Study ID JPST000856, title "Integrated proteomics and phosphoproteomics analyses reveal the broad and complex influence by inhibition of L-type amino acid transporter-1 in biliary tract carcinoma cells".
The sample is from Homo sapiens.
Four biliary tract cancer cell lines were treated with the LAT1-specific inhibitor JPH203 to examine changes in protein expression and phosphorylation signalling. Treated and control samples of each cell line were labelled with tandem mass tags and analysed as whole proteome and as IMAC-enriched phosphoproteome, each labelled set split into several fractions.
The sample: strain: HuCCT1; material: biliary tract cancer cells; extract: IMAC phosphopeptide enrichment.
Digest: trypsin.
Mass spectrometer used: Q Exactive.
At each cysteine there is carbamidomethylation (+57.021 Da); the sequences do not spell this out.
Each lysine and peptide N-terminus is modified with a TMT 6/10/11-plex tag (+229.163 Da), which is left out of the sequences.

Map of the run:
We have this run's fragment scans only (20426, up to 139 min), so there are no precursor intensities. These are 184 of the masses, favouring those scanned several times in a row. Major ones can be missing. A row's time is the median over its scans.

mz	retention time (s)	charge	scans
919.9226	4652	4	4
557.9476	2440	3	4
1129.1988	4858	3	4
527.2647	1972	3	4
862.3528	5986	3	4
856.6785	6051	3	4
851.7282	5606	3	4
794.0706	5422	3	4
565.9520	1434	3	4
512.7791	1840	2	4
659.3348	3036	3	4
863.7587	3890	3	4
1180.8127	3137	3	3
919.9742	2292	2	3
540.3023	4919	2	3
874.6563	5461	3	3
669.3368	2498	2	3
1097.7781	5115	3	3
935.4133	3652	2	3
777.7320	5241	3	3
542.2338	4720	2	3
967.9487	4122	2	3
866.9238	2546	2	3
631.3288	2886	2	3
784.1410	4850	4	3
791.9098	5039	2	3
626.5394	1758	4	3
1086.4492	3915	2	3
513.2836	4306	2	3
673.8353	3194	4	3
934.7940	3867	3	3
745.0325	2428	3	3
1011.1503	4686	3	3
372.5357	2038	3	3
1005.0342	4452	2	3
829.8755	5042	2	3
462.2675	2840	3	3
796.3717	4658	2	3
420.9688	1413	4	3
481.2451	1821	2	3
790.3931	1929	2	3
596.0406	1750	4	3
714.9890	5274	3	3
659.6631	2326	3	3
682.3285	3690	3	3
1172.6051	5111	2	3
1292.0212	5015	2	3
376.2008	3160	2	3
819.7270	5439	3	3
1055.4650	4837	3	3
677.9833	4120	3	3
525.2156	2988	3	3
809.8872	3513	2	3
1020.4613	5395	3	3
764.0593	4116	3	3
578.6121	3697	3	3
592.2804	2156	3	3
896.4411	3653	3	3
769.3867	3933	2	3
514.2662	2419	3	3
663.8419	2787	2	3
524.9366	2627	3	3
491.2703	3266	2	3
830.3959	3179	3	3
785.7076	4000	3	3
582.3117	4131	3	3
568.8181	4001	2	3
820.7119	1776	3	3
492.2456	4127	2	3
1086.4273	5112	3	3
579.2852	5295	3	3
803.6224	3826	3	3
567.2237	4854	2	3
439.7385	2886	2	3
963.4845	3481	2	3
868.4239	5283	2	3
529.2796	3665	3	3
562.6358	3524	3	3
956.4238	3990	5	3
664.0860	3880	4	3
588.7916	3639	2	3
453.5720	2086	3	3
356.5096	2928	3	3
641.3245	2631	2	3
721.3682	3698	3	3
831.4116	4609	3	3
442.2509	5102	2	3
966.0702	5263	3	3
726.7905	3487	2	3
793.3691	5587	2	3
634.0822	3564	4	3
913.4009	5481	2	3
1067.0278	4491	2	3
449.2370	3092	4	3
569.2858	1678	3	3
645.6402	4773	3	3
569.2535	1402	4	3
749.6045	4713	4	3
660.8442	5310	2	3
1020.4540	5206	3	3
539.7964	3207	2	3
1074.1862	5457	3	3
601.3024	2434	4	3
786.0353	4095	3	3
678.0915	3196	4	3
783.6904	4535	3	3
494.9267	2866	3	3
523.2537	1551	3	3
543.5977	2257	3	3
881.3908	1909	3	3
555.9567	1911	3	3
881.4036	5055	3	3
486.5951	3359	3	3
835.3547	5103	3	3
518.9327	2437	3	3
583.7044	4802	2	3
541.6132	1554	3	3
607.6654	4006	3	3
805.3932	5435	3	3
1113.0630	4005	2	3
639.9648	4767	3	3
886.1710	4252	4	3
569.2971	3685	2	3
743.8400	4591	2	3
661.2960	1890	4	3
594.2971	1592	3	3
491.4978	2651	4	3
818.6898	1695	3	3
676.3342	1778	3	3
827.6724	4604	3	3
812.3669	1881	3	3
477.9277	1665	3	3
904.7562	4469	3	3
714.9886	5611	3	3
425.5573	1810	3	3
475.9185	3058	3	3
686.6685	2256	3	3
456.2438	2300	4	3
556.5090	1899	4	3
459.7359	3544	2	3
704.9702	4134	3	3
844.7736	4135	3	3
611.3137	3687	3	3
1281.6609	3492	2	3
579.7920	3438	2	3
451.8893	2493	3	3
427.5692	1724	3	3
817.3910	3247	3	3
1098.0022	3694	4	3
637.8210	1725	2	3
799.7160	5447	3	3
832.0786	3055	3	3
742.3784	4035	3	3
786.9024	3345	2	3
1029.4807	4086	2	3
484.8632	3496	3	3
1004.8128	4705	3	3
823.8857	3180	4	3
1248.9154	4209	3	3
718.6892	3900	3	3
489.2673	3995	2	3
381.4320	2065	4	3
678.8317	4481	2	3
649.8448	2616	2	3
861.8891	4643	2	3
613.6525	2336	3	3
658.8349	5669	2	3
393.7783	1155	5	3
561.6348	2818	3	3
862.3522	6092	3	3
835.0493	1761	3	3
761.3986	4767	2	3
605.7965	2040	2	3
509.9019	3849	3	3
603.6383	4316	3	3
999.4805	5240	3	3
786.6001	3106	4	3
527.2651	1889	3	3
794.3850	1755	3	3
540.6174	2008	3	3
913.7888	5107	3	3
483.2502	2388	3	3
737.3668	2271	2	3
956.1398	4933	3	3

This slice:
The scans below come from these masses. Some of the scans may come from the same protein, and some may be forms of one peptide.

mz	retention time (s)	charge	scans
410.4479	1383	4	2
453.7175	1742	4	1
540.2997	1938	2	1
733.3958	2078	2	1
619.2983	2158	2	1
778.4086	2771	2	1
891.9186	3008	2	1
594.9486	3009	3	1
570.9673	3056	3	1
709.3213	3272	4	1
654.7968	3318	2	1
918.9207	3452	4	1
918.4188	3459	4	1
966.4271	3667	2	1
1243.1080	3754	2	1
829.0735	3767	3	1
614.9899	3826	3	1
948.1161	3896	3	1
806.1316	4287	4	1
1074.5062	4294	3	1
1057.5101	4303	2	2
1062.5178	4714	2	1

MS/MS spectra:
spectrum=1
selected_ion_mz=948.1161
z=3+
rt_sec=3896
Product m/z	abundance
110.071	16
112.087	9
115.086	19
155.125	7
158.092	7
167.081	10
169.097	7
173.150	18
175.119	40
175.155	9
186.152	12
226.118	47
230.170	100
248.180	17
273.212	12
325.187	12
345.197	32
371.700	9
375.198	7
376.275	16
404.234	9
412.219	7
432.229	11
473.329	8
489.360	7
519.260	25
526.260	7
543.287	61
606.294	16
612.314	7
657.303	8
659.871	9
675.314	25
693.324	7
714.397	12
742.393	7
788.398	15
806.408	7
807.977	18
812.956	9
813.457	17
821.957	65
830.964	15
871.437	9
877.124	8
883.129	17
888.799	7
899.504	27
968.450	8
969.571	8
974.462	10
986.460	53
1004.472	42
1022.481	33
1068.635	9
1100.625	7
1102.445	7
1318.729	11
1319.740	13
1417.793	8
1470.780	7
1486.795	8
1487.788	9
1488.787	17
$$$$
Candidate: DSSSSLT(+79.97)DPQVSYVKS(+79.97)PAAER (firm)
Annotation:
- 175.12: y1
- 375.20: y3
- 543.29: y5
- 345.20: b1
- 432.23: b2
- 519.26: b3
- 606.29: b4
- 693.32: b5
- 806.41: b6
- 1102.45: b8
- 158.09: y1-NH3
- 526.26: y5-NH3
- 612.31: y6-H3PO4
- 969.57: y7-H3PO4
- 1068.64: y8-H3PO4
- 1318.73: y10-H3PO4
- 659.87: y10-H3PO4^2
- 1417.79: y11-H3PO4
- 821.96: y13-H3PO4^2
- 675.31: b5-H2O
- 788.40: b6-H2O
- 1004.47: b8-H3PO4
- 404.23: a2
- 325.19: int. PQV
- 412.22: int. PQVS
- 112.09: Imm-R-NH3
- 230.17: whole tag
- 1319.74: y10-H3PO4 iso1

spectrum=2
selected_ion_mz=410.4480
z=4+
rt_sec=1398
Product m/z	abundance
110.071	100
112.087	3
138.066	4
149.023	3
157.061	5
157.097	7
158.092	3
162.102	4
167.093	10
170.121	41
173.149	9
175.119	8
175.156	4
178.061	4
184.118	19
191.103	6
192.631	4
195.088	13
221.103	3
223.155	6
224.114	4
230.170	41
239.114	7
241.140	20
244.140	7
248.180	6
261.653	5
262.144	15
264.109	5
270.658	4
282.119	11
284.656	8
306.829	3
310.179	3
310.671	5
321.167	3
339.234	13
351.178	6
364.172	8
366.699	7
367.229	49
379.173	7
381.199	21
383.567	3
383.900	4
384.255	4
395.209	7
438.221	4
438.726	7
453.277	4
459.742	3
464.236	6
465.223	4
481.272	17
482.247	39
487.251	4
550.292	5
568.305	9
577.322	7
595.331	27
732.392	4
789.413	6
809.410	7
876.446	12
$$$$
Candidate: HNSPSGHLTHS(+79.97)R (firm)
Annotation:
- 175.12: y1
- 367.23: b1
- 184.12: b1^2
- 481.27: b2
- 241.14: b2^2
- 568.31: b3
- 284.66: b3^2
- 809.41: b6
- 158.09: y1-NH3
- 244.14: y2-H3PO4
- 381.20: y3-H3PO4
- 191.10: y3-H3PO4^2
- 482.25: y4-H3PO4
- 595.33: y5-H3PO4
- 732.39: y6-H3PO4
- 366.70: y6-H3PO4^2
- 789.41: y7-H3PO4
- 395.21: y7-H3PO4^2
- 876.45: y8-H3PO4
- 438.73: y8-H3PO4^2
- 487.25: y9-H3PO4^2
- 550.29: b3-H2O
- 465.22: b7-NH3^2
- 339.23: a1
- 453.28: a2
- 167.09: int. GH-CO
- 195.09: int. GH
- 221.10: int. TH-H2O
- 239.11: int. TH
- 264.11: int. SGH-H2O
- 282.12: int. SGH
- 379.17: int. PSGH
- 110.07: Imm-H
- 112.09: Imm-R-NH3
- 230.17: whole tag

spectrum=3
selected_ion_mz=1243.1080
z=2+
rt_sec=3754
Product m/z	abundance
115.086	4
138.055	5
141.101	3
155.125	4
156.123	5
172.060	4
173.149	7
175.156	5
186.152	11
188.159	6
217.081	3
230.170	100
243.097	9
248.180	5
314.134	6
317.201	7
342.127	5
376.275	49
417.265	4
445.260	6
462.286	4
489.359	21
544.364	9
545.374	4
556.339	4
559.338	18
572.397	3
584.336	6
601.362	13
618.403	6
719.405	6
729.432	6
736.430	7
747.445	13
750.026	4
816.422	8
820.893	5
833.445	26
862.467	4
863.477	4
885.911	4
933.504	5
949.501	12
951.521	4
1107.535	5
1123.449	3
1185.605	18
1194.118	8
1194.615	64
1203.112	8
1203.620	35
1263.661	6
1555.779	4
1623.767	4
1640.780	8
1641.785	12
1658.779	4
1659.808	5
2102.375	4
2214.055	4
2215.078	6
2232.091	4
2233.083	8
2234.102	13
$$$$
Candidate: SQRYS(+79.97)GAYGASVSDEELK (firm)
Annotation:
- 376.28: y1
- 489.36: y2
- 618.40: y3
- 747.45: y4
- 862.47: y5
- 949.50: y6
- 1263.66: y10
- 317.20: b1
- 445.26: b2
- 601.36: b3
- 729.43: y4-H2O
- 584.34: b3-NH3
- 833.45: b5-H3PO4
- 1640.78: b14-H3PO4
- 820.89: b14-H3PO4^2
- 417.27: a2
- 1194.12: precursor-H3PO4^2
- 230.17: whole tag
- 863.48: y5 iso1
- 1641.79: b14-H3PO4 iso1

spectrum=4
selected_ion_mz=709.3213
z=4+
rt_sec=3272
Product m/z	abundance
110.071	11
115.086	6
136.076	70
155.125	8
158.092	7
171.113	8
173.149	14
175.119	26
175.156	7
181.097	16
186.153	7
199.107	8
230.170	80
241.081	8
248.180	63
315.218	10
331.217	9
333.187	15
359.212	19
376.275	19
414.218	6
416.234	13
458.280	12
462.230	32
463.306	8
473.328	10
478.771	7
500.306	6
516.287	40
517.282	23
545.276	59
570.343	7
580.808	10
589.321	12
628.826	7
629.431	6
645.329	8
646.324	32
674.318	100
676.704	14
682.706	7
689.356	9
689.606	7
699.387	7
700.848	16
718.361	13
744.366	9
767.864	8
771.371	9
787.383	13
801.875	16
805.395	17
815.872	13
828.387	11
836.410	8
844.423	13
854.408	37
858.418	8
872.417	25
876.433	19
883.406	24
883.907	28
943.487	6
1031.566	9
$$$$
Candidate: EGEEPTVYS(+79.97)DEEEPKDESAR (firm)
Annotation:
- 175.12: y1
- 333.19: y3
- 462.23: y4
- 1031.57: y7
- 516.29: y7^2
- 580.81: y8^2
- 645.33: y9^2
- 359.21: b1
- 416.23: b2
- 545.28: b3
- 674.32: b4
- 771.37: b5
- 872.42: b6
- 158.09: y1-NH3
- 700.85: y10-H2O^2
- 801.88: y12-H3PO4^2
- 883.41: y13-H3PO4^2
- 854.41: b6-H2O
- 331.22: a1
- 517.28: a3
- 646.32: a4
- 844.42: a6
- 171.11: int. PT-CO
- 181.10: int. PT-H2O
- 199.11: int. PT
- 570.34: int. PKD
- 699.39: int. EPKD
- 136.08: Imm-Y
- 230.17: whole tag
- 883.91: y13-H3PO4^2 iso1

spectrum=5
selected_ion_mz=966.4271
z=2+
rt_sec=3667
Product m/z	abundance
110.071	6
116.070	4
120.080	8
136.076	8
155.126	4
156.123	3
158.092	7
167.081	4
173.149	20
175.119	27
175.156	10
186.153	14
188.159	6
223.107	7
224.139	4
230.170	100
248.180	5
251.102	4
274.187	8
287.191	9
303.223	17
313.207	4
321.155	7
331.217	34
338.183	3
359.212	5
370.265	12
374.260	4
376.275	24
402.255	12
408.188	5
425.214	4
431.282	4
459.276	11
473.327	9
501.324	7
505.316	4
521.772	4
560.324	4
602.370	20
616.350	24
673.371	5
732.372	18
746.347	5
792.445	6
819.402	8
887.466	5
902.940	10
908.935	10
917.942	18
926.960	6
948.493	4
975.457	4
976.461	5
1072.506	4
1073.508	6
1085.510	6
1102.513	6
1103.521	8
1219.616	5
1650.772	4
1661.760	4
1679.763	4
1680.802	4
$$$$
Candidate: TQTGDSSS(+79.97)ISSFSYR (tentative); else TQTGDSS(+79.97)SISSFSYR (tentative)
Localization is not certain.
Annotation (top candidate):
- 175.12: y1
- 338.18: y2
- 425.21: y3
- 746.35: y6
- 331.22: b1
- 459.28: b2
- 560.32: b3
- 732.37: b5
- 819.40: b6
- 158.09: y1-NH3
- 321.16: y2-NH3
- 408.19: y3-NH3
- 1102.51: y10-H3PO4
- 975.46: b8-H3PO4
- 303.22: a1
- 431.28: a2
- 120.08: Imm-F
- 136.08: Imm-Y
- 230.17: whole tag
- 976.46: b8-H3PO4 iso1

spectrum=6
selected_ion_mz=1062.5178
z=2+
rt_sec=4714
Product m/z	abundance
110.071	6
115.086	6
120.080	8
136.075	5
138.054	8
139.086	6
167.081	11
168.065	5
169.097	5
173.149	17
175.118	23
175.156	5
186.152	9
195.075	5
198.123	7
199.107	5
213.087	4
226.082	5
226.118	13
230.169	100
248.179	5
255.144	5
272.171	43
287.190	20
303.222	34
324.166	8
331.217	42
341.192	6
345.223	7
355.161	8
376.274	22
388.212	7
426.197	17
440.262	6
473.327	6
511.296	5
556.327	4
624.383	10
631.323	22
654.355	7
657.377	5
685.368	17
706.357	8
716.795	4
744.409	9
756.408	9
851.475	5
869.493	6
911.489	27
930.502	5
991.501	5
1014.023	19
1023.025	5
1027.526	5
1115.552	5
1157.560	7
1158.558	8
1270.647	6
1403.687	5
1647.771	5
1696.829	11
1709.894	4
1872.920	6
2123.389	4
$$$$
Candidate: TPQEAIMDGTEIAVS(+79.97)PR (firm)
Annotation:
- 175.12: y1
- 272.17: y2
- 331.22: b1
- 556.33: b3
- 685.37: b4
- 756.41: b5
- 869.49: b6
- 1115.55: b8
- 255.14: y2-NH3
- 341.19: y3-H3PO4
- 440.26: y4-H3PO4
- 511.30: y5-H3PO4
- 624.38: y6-H3PO4
- 911.49: y9-H3PO4
- 1157.56: y11-H3PO4
- 1270.65: y12-H3PO4
- 851.48: b6-H2O
- 303.22: a1
- 657.38: a4
- 355.16: int. PQE
- 426.20: int. PQEA
- 230.17: whole tag
- 1158.56: y11-H3PO4 iso1

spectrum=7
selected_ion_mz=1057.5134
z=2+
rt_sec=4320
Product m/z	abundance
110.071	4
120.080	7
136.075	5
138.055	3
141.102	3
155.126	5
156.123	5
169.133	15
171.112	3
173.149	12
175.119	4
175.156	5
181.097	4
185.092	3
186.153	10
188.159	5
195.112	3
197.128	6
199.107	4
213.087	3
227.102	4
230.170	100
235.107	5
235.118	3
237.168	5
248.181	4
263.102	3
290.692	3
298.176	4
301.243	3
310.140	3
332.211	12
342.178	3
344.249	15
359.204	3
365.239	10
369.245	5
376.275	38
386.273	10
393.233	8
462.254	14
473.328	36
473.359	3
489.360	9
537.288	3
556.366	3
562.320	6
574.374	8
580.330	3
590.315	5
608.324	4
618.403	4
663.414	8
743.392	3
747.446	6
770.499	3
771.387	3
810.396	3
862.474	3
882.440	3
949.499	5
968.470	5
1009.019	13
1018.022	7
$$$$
Against scan 3, the neutral mass is about 371.19 Da lighter. Shared peaks include scan 3's y1, y2, y3, y4, y5 and y6.
Candidate: YSGAYGAS(+79.97)VSDEELK (good)
Annotation:
- 376.28: y1
- 489.36: y2
- 618.40: y3
- 747.45: y4
- 862.47: y5
- 949.50: y6
- 393.23: b1
- 537.29: b3
- 608.32: b4
- 771.39: b5
- 462.25: b2-H2O
- 590.32: b4-H2O
- 810.40: b6-H2O
- 968.47: b8-H3PO4
- 365.24: a1
- 580.33: a4
- 743.39: a5
- 136.08: Imm-Y
- 230.17: whole tag

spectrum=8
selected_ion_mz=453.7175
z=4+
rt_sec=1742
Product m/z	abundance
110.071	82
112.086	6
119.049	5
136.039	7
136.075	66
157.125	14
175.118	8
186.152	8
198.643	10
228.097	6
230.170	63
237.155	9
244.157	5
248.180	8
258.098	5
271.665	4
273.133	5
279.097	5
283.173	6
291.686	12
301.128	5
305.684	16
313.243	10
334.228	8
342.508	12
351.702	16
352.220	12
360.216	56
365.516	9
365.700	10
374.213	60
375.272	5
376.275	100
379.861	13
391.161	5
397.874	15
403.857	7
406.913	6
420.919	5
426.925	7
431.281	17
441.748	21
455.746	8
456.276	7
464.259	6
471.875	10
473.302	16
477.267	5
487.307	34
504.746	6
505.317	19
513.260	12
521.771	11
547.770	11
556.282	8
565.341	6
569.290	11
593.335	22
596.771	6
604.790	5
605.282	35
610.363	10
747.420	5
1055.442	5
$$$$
Candidate: SRHHYDS(+79.97)DEK (firm)
Annotation:
- 376.28: y1
- 505.32: y2
- 473.30: b2
- 237.16: b2^2
- 610.36: b3
- 305.68: b3^2
- 747.42: b4
- 374.21: b4^2
- 455.75: b5^2
- 513.26: b6^2
- 342.51: b6^3
- 487.31: y2-H2O
- 244.16: y2-H2O^2
- 456.28: b2-NH3
- 593.34: b3-NH3
- 365.70: b4-NH3^2
- 504.75: b6-NH3^2
- 547.77: b7-H3PO4^2
- 605.28: b8-H3PO4^2
- 273.13: int. HY-CO
- 279.10: int. YD
- 301.13: int. HY
- 110.07: Imm-H
- 112.09: Imm-R-NH3
- 136.08: Imm-Y
- 230.17: whole tag

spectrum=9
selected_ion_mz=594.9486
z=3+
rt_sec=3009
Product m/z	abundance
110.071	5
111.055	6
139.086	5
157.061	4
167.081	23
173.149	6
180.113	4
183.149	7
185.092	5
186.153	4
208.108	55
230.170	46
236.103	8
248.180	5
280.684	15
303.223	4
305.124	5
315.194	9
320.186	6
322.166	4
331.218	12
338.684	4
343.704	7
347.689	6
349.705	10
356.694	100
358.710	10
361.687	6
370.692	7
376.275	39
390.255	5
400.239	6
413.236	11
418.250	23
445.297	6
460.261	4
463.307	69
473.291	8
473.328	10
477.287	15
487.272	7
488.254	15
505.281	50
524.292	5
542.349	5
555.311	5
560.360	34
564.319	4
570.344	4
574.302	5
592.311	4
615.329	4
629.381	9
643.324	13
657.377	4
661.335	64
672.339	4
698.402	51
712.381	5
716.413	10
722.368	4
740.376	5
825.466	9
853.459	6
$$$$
Candidate: TSSSS(+79.97)PLSS(+79.97)PSK (good)
Annotation:
- 376.28: y1
- 463.31: y2
- 560.36: y3
- 280.68: y3^2
- 331.22: b1
- 418.25: b2
- 505.28: b3
- 592.31: b4
- 445.30: y2-H2O
- 542.35: y3-H2O
- 629.38: y4-H3PO4
- 315.19: y4-H3PO4^2
- 716.41: y5-H3PO4
- 358.71: y5-H3PO4^2
- 400.24: b2-H2O
- 487.27: b3-H2O
- 574.30: b4-H2O
- 661.34: b5-H3PO4
- 303.22: a1
- 390.26: a2
- 477.29: a3
- 564.32: a4
- 167.08: int. PS-H2O
- 185.09: int. PS
- 230.17: whole tag

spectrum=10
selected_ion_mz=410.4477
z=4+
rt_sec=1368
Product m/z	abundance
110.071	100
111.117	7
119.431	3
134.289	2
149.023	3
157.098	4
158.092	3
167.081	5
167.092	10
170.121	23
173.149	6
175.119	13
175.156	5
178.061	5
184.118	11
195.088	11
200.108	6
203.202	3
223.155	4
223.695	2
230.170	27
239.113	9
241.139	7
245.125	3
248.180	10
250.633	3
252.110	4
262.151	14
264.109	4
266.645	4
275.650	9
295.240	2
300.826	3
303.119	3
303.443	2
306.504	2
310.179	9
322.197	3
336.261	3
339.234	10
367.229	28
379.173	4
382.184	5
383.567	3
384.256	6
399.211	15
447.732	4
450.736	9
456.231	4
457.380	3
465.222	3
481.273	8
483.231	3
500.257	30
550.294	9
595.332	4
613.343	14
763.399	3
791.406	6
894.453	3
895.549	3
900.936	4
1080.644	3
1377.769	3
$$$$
Same precursor as scan 2. A modification may sit on another residue here, which would move the fragments between the two sites. The peaks in common include scan 2's b1, b1^2, b2, b2^2 and y1.
Candidate: HNS(+79.97)PSGHLTHSR (firm)
Annotation:
- 175.12: y1
- 262.15: y2
- 399.21: y3
- 200.11: y3^2
- 500.26: y4
- 250.63: y4^2
- 613.34: y5
- 894.45: y8
- 447.73: y8^2
- 367.23: b1
- 184.12: b1^2
- 481.27: b2
- 241.14: b2^2
- 158.09: y1-NH3
- 245.13: y2-NH3
- 382.18: y3-NH3
- 483.23: y4-NH3
- 595.33: y5-H2O
- 550.29: b3-H3PO4
- 275.65: b3-H3PO4^2
- 791.41: b6-H3PO4
- 339.23: a1
- 167.09: int. GH-CO
- 195.09: int. GH
- 239.11: int. TH
- 379.17: int. PSGH
- 110.07: Imm-H
- 230.17: whole tag

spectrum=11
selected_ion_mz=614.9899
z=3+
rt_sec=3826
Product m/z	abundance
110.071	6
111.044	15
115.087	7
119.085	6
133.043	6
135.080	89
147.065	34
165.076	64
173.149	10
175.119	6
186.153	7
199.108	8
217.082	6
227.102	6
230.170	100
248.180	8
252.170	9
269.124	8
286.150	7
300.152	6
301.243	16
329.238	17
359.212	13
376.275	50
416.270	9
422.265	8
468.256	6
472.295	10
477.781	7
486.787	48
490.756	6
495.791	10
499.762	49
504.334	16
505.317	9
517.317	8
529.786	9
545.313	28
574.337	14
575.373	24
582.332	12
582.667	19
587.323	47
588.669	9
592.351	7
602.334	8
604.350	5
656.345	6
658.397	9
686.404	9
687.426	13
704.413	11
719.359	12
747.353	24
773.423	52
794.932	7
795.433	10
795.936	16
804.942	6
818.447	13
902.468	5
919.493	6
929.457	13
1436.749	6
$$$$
Candidate: VSELDERIS(+79.97)EK (firm)
Annotation:
- 376.28: y1
- 505.32: y2
- 329.24: b1
- 416.27: b2
- 545.31: b3
- 658.40: b4
- 773.42: b5
- 902.47: b6
- 529.79: b7^2
- 574.34: y3-H3PO4
- 687.43: y4-H3PO4
- 422.27: y5-H3PO4^2
- 486.79: y6-H3PO4^2
- 301.24: a1
- 517.32: a3
- 582.33: precursor-H3PO4^3
- 230.17: whole tag
- 582.67: precursor-H3PO4^3 iso1

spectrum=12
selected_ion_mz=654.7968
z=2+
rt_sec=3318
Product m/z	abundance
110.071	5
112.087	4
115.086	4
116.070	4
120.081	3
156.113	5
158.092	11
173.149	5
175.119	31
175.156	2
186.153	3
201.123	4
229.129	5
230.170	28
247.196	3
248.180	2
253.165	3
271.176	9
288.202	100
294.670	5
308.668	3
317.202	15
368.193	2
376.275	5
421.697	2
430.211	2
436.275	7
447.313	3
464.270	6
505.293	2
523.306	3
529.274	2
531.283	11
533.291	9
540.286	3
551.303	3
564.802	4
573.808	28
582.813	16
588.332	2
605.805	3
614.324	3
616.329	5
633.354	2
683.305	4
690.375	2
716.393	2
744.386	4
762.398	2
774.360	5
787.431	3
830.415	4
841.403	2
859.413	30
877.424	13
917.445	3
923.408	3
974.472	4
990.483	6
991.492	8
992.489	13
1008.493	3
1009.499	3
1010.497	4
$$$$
Candidate: SFS(+79.97)M(+15.99)QDLR (firm)
Annotation:
- 175.12: y1
- 288.20: y2
- 531.28: y4
- 317.20: b1
- 464.27: b2
- 158.09: y1-NH3
- 271.18: y2-NH3
- 614.32: y5-CH4SO
- 533.29: b3-H3PO4
- 923.41: b6-H3PO4
- 436.28: a2
- 605.81: precursor-H3PO4^2
- 112.09: Imm-R-NH3
- 120.08: Imm-F
- 230.17: whole tag

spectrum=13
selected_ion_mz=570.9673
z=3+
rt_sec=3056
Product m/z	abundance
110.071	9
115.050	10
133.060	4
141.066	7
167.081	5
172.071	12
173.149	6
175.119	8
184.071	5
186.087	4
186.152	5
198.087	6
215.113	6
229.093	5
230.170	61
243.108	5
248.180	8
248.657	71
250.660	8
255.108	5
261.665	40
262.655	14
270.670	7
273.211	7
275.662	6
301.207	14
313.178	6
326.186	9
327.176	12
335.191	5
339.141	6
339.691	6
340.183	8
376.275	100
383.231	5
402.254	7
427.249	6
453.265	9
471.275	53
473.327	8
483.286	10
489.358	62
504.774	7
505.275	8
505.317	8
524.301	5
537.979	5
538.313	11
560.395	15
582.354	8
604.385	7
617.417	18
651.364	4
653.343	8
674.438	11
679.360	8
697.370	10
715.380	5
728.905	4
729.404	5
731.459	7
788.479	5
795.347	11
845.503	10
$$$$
Candidate: ATS(+79.97)PEAGGGGGALK (firm)
Annotation:
- 376.28: y1
- 489.36: y2
- 560.40: y3
- 617.42: y4
- 674.44: y5
- 731.46: y6
- 788.48: y7
- 845.50: y8
- 301.21: b1
- 402.25: b2
- 795.35: b5
- 471.28: b3-H3PO4
- 697.37: b5-H3PO4
- 273.21: a1
- 115.05: int. GG
- 172.07: int. GGG
- 186.09: int. AGG
- 229.09: int. GGGG
- 243.11: int. AGGG
- 230.17: whole tag

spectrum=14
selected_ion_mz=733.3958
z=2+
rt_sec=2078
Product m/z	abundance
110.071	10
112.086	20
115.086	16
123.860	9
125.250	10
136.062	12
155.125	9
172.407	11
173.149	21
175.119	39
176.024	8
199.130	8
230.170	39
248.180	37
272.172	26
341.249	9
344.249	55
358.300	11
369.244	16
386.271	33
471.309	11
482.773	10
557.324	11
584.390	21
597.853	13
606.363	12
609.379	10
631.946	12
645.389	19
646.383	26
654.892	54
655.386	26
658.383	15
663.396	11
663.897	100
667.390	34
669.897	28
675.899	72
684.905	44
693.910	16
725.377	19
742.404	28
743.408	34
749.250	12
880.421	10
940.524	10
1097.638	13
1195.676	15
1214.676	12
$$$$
Candidate: unknown

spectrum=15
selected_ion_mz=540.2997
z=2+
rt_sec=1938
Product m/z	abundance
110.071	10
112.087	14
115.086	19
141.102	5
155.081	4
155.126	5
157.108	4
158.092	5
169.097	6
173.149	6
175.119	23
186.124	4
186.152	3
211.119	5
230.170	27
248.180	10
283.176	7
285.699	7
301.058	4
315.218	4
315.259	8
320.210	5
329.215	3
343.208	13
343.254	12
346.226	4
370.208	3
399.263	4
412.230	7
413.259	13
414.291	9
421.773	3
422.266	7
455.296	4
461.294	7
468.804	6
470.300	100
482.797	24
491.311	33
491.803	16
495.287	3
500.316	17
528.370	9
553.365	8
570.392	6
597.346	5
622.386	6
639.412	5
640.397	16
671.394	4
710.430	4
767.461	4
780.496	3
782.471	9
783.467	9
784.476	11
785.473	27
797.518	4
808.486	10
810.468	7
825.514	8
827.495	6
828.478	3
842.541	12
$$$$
Candidate: LARS(+79.97)PAR (good)
Annotation:
- 175.12: y1
- 343.21: y3
- 343.25: b1
- 414.29: b2
- 570.39: b3
- 157.11: y1-H2O
- 158.09: y1-NH3
- 412.23: y4-H3PO4
- 553.37: b3-NH3
- 639.41: b4-H3PO4
- 320.21: b4-H3PO4^2
- 315.26: a1
- 491.31: precursor-H3PO4^2
- 112.09: Imm-R-NH3
- 230.17: whole tag

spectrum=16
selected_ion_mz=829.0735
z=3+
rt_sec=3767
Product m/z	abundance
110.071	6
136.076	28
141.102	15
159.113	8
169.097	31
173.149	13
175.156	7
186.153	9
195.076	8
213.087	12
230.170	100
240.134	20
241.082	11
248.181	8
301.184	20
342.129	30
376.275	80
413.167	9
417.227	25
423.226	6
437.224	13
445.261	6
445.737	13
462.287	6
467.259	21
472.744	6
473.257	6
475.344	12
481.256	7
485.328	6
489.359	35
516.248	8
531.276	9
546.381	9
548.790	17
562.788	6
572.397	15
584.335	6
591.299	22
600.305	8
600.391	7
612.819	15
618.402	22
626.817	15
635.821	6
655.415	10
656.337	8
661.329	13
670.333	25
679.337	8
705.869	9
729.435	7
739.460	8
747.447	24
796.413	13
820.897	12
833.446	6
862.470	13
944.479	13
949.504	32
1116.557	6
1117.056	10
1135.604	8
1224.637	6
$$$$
Same neutral mass as scan 3, in a different charge state and at about the same time. The peaks in common include scan 3's b2, y1, y2, y3, y4, y5 and y6.
Candidate: SQRYS(+79.97)GAYGASVSDEELK (firm)
Annotation:
- 376.28: y1
- 489.36: y2
- 618.40: y3
- 747.45: y4
- 862.47: y5
- 949.50: y6
- 1135.60: y8
- 445.26: b2
- 301.18: b3^2
- 600.39: y3-H2O
- 729.44: y4-H2O
- 423.23: y5-NH3^2
- 584.34: b3-NH3
- 833.45: b5-H3PO4
- 417.23: b5-H3PO4^2
- 445.74: b6-H3PO4^2
- 481.26: b7-H3PO4^2
- 562.79: b8-H3PO4^2
- 591.30: b9-H3PO4^2
- 626.82: b10-H3PO4^2
- 670.33: b11-H3PO4^2
- 820.90: b14-H3PO4^2
- 796.41: precursor-H3PO4^3
- 136.08: Imm-Y
- 230.17: whole tag

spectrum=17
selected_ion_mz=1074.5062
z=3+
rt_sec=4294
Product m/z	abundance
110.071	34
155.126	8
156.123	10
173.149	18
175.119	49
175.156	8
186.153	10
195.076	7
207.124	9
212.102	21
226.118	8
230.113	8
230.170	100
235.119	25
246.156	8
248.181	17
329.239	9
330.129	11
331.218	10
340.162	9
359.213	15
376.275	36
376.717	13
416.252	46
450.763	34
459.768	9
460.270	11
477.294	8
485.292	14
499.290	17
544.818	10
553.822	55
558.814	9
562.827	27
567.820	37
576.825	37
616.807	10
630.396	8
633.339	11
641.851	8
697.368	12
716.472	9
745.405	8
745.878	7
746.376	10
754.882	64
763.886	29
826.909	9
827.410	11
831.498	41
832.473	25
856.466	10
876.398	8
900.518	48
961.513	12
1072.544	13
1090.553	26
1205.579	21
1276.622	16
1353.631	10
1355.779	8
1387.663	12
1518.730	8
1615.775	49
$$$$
Candidate: EKDS(+79.97)PHMQDPNQADEEAMTQIIR (firm)
Annotation:
- 175.12: y1
- 630.40: y5
- 832.47: y7
- 961.51: y8
- 1090.55: y9
- 1205.58: y10
- 1276.62: y11
- 1518.73: y13
- 1615.78: y14
- 359.21: b1
- 716.47: b2
- 831.50: b3
- 416.25: b3^2
- 616.81: b6^2
- 1072.54: y9-H2O
- 1387.66: y12-NH3
- 900.52: b4-H3PO4
- 450.76: b4-H3PO4^2
- 499.29: b5-H3PO4^2
- 567.82: b6-H3PO4^2
- 633.34: b7-H3PO4^2
- 697.37: b8-H3PO4^2
- 754.88: b9-H3PO4^2
- 331.22: a1
- 207.12: int. PH-CO
- 212.10: int. PN
- 230.11: int. TQ
- 235.12: int. PH
- 330.13: int. EEA
- 340.16: int. PNQ
- 110.07: Imm-H
- 230.17: whole tag

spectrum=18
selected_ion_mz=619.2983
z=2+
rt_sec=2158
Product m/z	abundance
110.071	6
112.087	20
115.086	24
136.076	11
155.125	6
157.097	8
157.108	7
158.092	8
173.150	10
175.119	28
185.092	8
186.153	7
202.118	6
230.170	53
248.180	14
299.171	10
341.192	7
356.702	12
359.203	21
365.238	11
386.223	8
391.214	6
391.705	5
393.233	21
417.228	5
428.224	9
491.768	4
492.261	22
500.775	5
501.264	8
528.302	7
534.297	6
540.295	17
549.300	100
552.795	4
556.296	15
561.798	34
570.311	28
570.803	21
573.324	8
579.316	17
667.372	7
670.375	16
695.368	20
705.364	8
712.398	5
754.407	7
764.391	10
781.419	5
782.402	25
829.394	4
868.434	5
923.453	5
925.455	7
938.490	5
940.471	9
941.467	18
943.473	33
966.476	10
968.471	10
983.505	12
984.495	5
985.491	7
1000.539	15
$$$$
Candidate: YYRS(+79.97)PSR (good)
Annotation:
- 175.12: y1
- 359.20: y3
- 393.23: b1
- 556.30: b2
- 712.40: b3
- 157.11: y1-H2O
- 158.09: y1-NH3
- 341.19: y3-H2O
- 428.22: y4-H3PO4
- 695.37: b3-NH3
- 781.42: b4-H3PO4
- 391.21: b4-H3PO4^2
- 365.24: a1
- 528.30: a2
- 570.31: precursor-H3PO4^2
- 112.09: Imm-R-NH3
- 136.08: Imm-Y
- 230.17: whole tag

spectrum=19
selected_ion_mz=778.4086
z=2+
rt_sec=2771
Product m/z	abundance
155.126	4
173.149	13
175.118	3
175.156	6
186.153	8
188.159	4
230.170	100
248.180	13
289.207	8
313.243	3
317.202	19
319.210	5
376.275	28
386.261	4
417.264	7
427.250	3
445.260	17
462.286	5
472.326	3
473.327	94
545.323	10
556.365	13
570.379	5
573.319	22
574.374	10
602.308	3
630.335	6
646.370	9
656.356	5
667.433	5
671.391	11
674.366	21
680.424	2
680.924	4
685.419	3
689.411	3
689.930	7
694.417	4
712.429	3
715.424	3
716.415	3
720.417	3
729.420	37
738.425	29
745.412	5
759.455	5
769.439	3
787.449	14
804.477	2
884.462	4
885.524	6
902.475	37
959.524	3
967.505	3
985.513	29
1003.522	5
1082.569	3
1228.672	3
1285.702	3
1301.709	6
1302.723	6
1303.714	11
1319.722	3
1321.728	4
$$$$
Candidate: SQQTLDT(+79.97)PK (firm)
Annotation:
- 376.28: y1
- 473.33: y2
- 317.20: b1
- 445.26: b2
- 573.32: b3
- 674.37: b4
- 787.45: b5
- 902.48: b6
- 556.37: y3-H3PO4
- 671.39: y4-H3PO4
- 885.52: y6-H3PO4
- 427.25: b2-H2O
- 656.36: b4-H2O
- 769.44: b5-H2O
- 884.46: b6-H2O
- 985.51: b7-H3PO4
- 1082.57: b8-H3PO4
- 289.21: a1
- 417.26: a2
- 545.32: a3
- 646.37: a4
- 759.46: a5
- 729.42: precursor-H3PO4^2
- 230.17: whole tag

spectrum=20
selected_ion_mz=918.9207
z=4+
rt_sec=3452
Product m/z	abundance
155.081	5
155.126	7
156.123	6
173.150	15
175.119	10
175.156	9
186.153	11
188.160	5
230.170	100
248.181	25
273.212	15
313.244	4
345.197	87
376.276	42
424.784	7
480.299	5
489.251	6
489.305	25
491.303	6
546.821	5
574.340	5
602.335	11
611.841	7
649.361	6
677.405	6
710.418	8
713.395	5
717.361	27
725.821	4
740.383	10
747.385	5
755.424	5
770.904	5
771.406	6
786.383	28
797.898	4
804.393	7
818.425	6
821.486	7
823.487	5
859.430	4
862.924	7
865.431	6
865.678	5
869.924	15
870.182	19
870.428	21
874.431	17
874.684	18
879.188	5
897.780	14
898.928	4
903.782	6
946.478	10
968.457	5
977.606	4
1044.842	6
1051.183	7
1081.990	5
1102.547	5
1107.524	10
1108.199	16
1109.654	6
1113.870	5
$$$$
Candidate: N(+0.98)GS(+79.97)LDS(+79.97)PGKQDTEEDEEEDEKDK at M+1 (good)
Annotation:
- 376.28: y1
- 491.30: y2
- 424.78: y3^2
- 977.61: y4
- 489.31: y4^2
- 546.82: y5^2
- 740.38: y8^2
- 797.90: y9^2
- 345.20: b1
- 480.30: y4-H2O^2
- 602.34: y6-H2O^2
- 968.46: y12-H2O^2
- 717.36: int. DEKD
- 755.42: int. PGKQD
- 230.17: whole tag

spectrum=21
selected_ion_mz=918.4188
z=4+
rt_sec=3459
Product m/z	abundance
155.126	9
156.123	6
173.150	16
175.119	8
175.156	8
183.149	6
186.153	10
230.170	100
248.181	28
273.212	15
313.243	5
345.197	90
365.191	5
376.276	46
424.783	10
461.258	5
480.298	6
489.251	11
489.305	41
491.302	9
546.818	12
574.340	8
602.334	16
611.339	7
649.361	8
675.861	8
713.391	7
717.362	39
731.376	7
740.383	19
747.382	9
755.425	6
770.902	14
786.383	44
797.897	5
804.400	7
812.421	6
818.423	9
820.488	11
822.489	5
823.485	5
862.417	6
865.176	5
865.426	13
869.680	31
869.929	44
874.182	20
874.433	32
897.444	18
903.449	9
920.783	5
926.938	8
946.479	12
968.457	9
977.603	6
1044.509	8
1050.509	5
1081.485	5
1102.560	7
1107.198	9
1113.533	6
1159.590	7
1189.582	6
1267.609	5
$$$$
Candidate: NGSLDS(+79.97)PGKQDT(+79.97)EEDEEEDEKDK (fair); else NGS(+79.97)LDS(+79.97)PGKQDTEEDEEEDEKDK (speculative)
Localization is not certain.
Annotation (top candidate):
- 376.28: y1
- 491.30: y2
- 424.78: y3^2
- 977.60: y4
- 489.31: y4^2
- 546.82: y5^2
- 611.34: y6^2
- 675.86: y7^2
- 740.38: y8^2
- 797.90: y9^2
- 862.42: y10^2
- 926.94: y11^2
- 480.30: y4-H2O^2
- 602.33: y6-H2O^2
- 731.38: y8-H2O^2
- 968.46: y12-H3PO4^2
- 717.36: int. DEKD
- 755.43: int. PGKQD
- 230.17: whole tag

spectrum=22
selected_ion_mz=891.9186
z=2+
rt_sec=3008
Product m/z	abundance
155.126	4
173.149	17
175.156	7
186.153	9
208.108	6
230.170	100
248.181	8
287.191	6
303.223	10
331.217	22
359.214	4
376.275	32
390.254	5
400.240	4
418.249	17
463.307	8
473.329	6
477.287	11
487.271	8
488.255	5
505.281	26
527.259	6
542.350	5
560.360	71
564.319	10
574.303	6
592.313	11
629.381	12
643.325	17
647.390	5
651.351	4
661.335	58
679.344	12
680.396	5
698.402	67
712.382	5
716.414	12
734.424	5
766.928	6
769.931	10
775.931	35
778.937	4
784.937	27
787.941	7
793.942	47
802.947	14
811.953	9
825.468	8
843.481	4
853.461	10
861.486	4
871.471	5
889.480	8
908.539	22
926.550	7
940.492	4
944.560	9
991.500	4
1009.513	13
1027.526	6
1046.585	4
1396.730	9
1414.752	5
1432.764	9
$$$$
The same neutral mass as scan 9, at another charge and at about the same time. Recurring here: scan 9's b1, b2, b3, b4, y1, y2 and y3.
Candidate: TSSSS(+79.97)PLSS(+79.97)PSK (fair); else TSSSS(+79.97)PLS(+79.97)SPSK (speculative)
Localization is not certain.
Annotation (top candidate):
- 376.28: y1
- 463.31: y2
- 560.36: y3
- 331.22: b1
- 418.25: b2
- 505.28: b3
- 592.31: b4
- 542.35: y3-H2O
- 629.38: y4-H3PO4
- 716.41: y5-H3PO4
- 926.55: y7-H3PO4
- 400.24: b2-H2O
- 487.27: b3-H2O
- 574.30: b4-H2O
- 661.34: b5-H3PO4
- 871.47: b7-H3PO4
- 303.22: a1
- 390.25: a2
- 477.29: a3
- 564.32: a4
- 230.17: whole tag

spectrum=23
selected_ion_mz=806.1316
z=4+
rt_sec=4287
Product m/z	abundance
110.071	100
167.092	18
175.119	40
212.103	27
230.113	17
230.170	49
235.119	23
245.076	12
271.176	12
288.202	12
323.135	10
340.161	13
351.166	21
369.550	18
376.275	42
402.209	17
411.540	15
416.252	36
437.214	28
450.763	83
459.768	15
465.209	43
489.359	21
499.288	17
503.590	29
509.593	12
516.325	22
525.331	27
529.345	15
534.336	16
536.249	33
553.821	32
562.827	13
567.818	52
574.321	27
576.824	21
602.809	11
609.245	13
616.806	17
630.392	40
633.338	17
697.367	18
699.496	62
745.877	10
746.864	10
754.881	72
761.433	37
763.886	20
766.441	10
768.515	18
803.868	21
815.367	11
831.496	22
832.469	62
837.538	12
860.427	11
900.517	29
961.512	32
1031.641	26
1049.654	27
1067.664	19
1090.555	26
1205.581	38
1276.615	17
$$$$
Same neutral mass as scan 17, at another charge and at about the same time. Shared peaks include that scan's b6^2, y1, y5, y7, y8, y9, y10 and y11.
Candidate: EKDS(+79.97)PHMQDPNQADEEAMTQIIR (firm)
Annotation:
- 175.12: y1
- 288.20: y2
- 529.35: y4
- 630.39: y5
- 761.43: y6
- 832.47: y7
- 961.51: y8
- 1090.56: y9
- 1205.58: y10
- 1276.62: y11
- 831.50: b3
- 416.25: b3^2
- 616.81: b6^2
- 411.54: b6^3
- 803.87: b9^2
- 536.25: b9^3
- 271.18: y2-NH3
- 900.52: b4-H3PO4
- 450.76: b4-H3PO4^2
- 499.29: b5-H3PO4^2
- 567.82: b6-H3PO4^2
- 633.34: b7-H3PO4^2
- 697.37: b8-H3PO4^2
- 754.88: b9-H3PO4^2
- 860.43: b11-H3PO4^2
- 212.10: int. PN
- 230.11: int. TQ
- 235.12: int. PH
- 245.08: int. DE
- 340.16: int. PNQ
- 609.25: int. PHMQD
- 110.07: Imm-H
- 230.17: whole tag

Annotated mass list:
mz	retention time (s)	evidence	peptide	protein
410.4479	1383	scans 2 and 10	HNS(+79.97)PSGHLTHSR	TEX2
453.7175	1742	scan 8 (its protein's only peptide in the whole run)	SRHHYDS(+79.97)DEK	DDX50 (rests on one peptide)
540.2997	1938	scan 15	LARS(+79.97)PAR	ARID4A (or a close relative)
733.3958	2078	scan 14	unknown	-
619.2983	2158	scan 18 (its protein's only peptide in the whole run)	YYRS(+79.97)PSR	RSRP1 (rests on one peptide)
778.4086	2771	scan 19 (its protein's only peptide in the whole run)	SQQTLDT(+79.97)PK	UBAP2 (rests on one peptide)
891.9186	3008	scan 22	TSSSS(+79.97)PLSS(+79.97)PSK (site uncertain)	TEX2
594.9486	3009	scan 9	TSSSS(+79.97)PLSS(+79.97)PSK	TEX2
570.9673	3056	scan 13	ATS(+79.97)PEAGGGGGALK	MAP3K1
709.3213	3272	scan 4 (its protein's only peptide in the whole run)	EGEEPTVYS(+79.97)DEEEPKDESAR	PGRMC1 (rests on one peptide)
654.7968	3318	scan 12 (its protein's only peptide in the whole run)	SFS(+79.97)M(+15.99)QDLR	REEP4 (rests on one peptide)
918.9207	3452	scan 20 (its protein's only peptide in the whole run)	N(+0.98)GS(+79.97)LDS(+79.97)PGKQDTEEDEEEDEKDK at M+1	NUDC (rests on one peptide)
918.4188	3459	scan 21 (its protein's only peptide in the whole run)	NGSLDS(+79.97)PGKQDT(+79.97)EEDEEEDEKDK (site uncertain)	NUDC (rests on one peptide)
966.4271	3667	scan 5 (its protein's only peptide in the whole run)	TQTGDSSS(+79.97)ISSFSYR (site uncertain)	GRIPAP1 (rests on one peptide)
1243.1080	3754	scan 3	SQRYS(+79.97)GAYGASVSDEELK	CHCHD3
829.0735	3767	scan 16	SQRYS(+79.97)GAYGASVSDEELK	CHCHD3
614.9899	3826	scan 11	VSELDERIS(+79.97)EK	a variant or close relative of DST
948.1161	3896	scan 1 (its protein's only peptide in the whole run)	DSSSSLT(+79.97)DPQVSYVKS(+79.97)PAAER	FARP2 (rests on one peptide)
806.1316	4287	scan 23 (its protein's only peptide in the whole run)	EKDS(+79.97)PHMQDPNQADEEAMTQIIR	NFYA (rests on one peptide)
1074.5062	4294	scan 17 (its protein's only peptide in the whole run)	EKDS(+79.97)PHMQDPNQADEEAMTQIIR	NFYA (rests on one peptide)
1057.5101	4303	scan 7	YSGAYGAS(+79.97)VSDEELK	CHCHD3
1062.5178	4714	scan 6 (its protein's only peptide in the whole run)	TPQEAIMDGTEIAVS(+79.97)PR	RING1 (rests on one peptide)

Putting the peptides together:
- Scans 2, 9, 10 and 22: 2 peptides of Testis-expressed protein 2 (TEX2, Q8IWB9). These scans cover residues 158-169 and 734-745 of its 1127 residues.
- Scans 3, 7 and 16: 2 peptides of MICOS complex subunit MIC19 (CHCHD3, Q9NX63). These scans cover residues 46-63 of its 227 residues.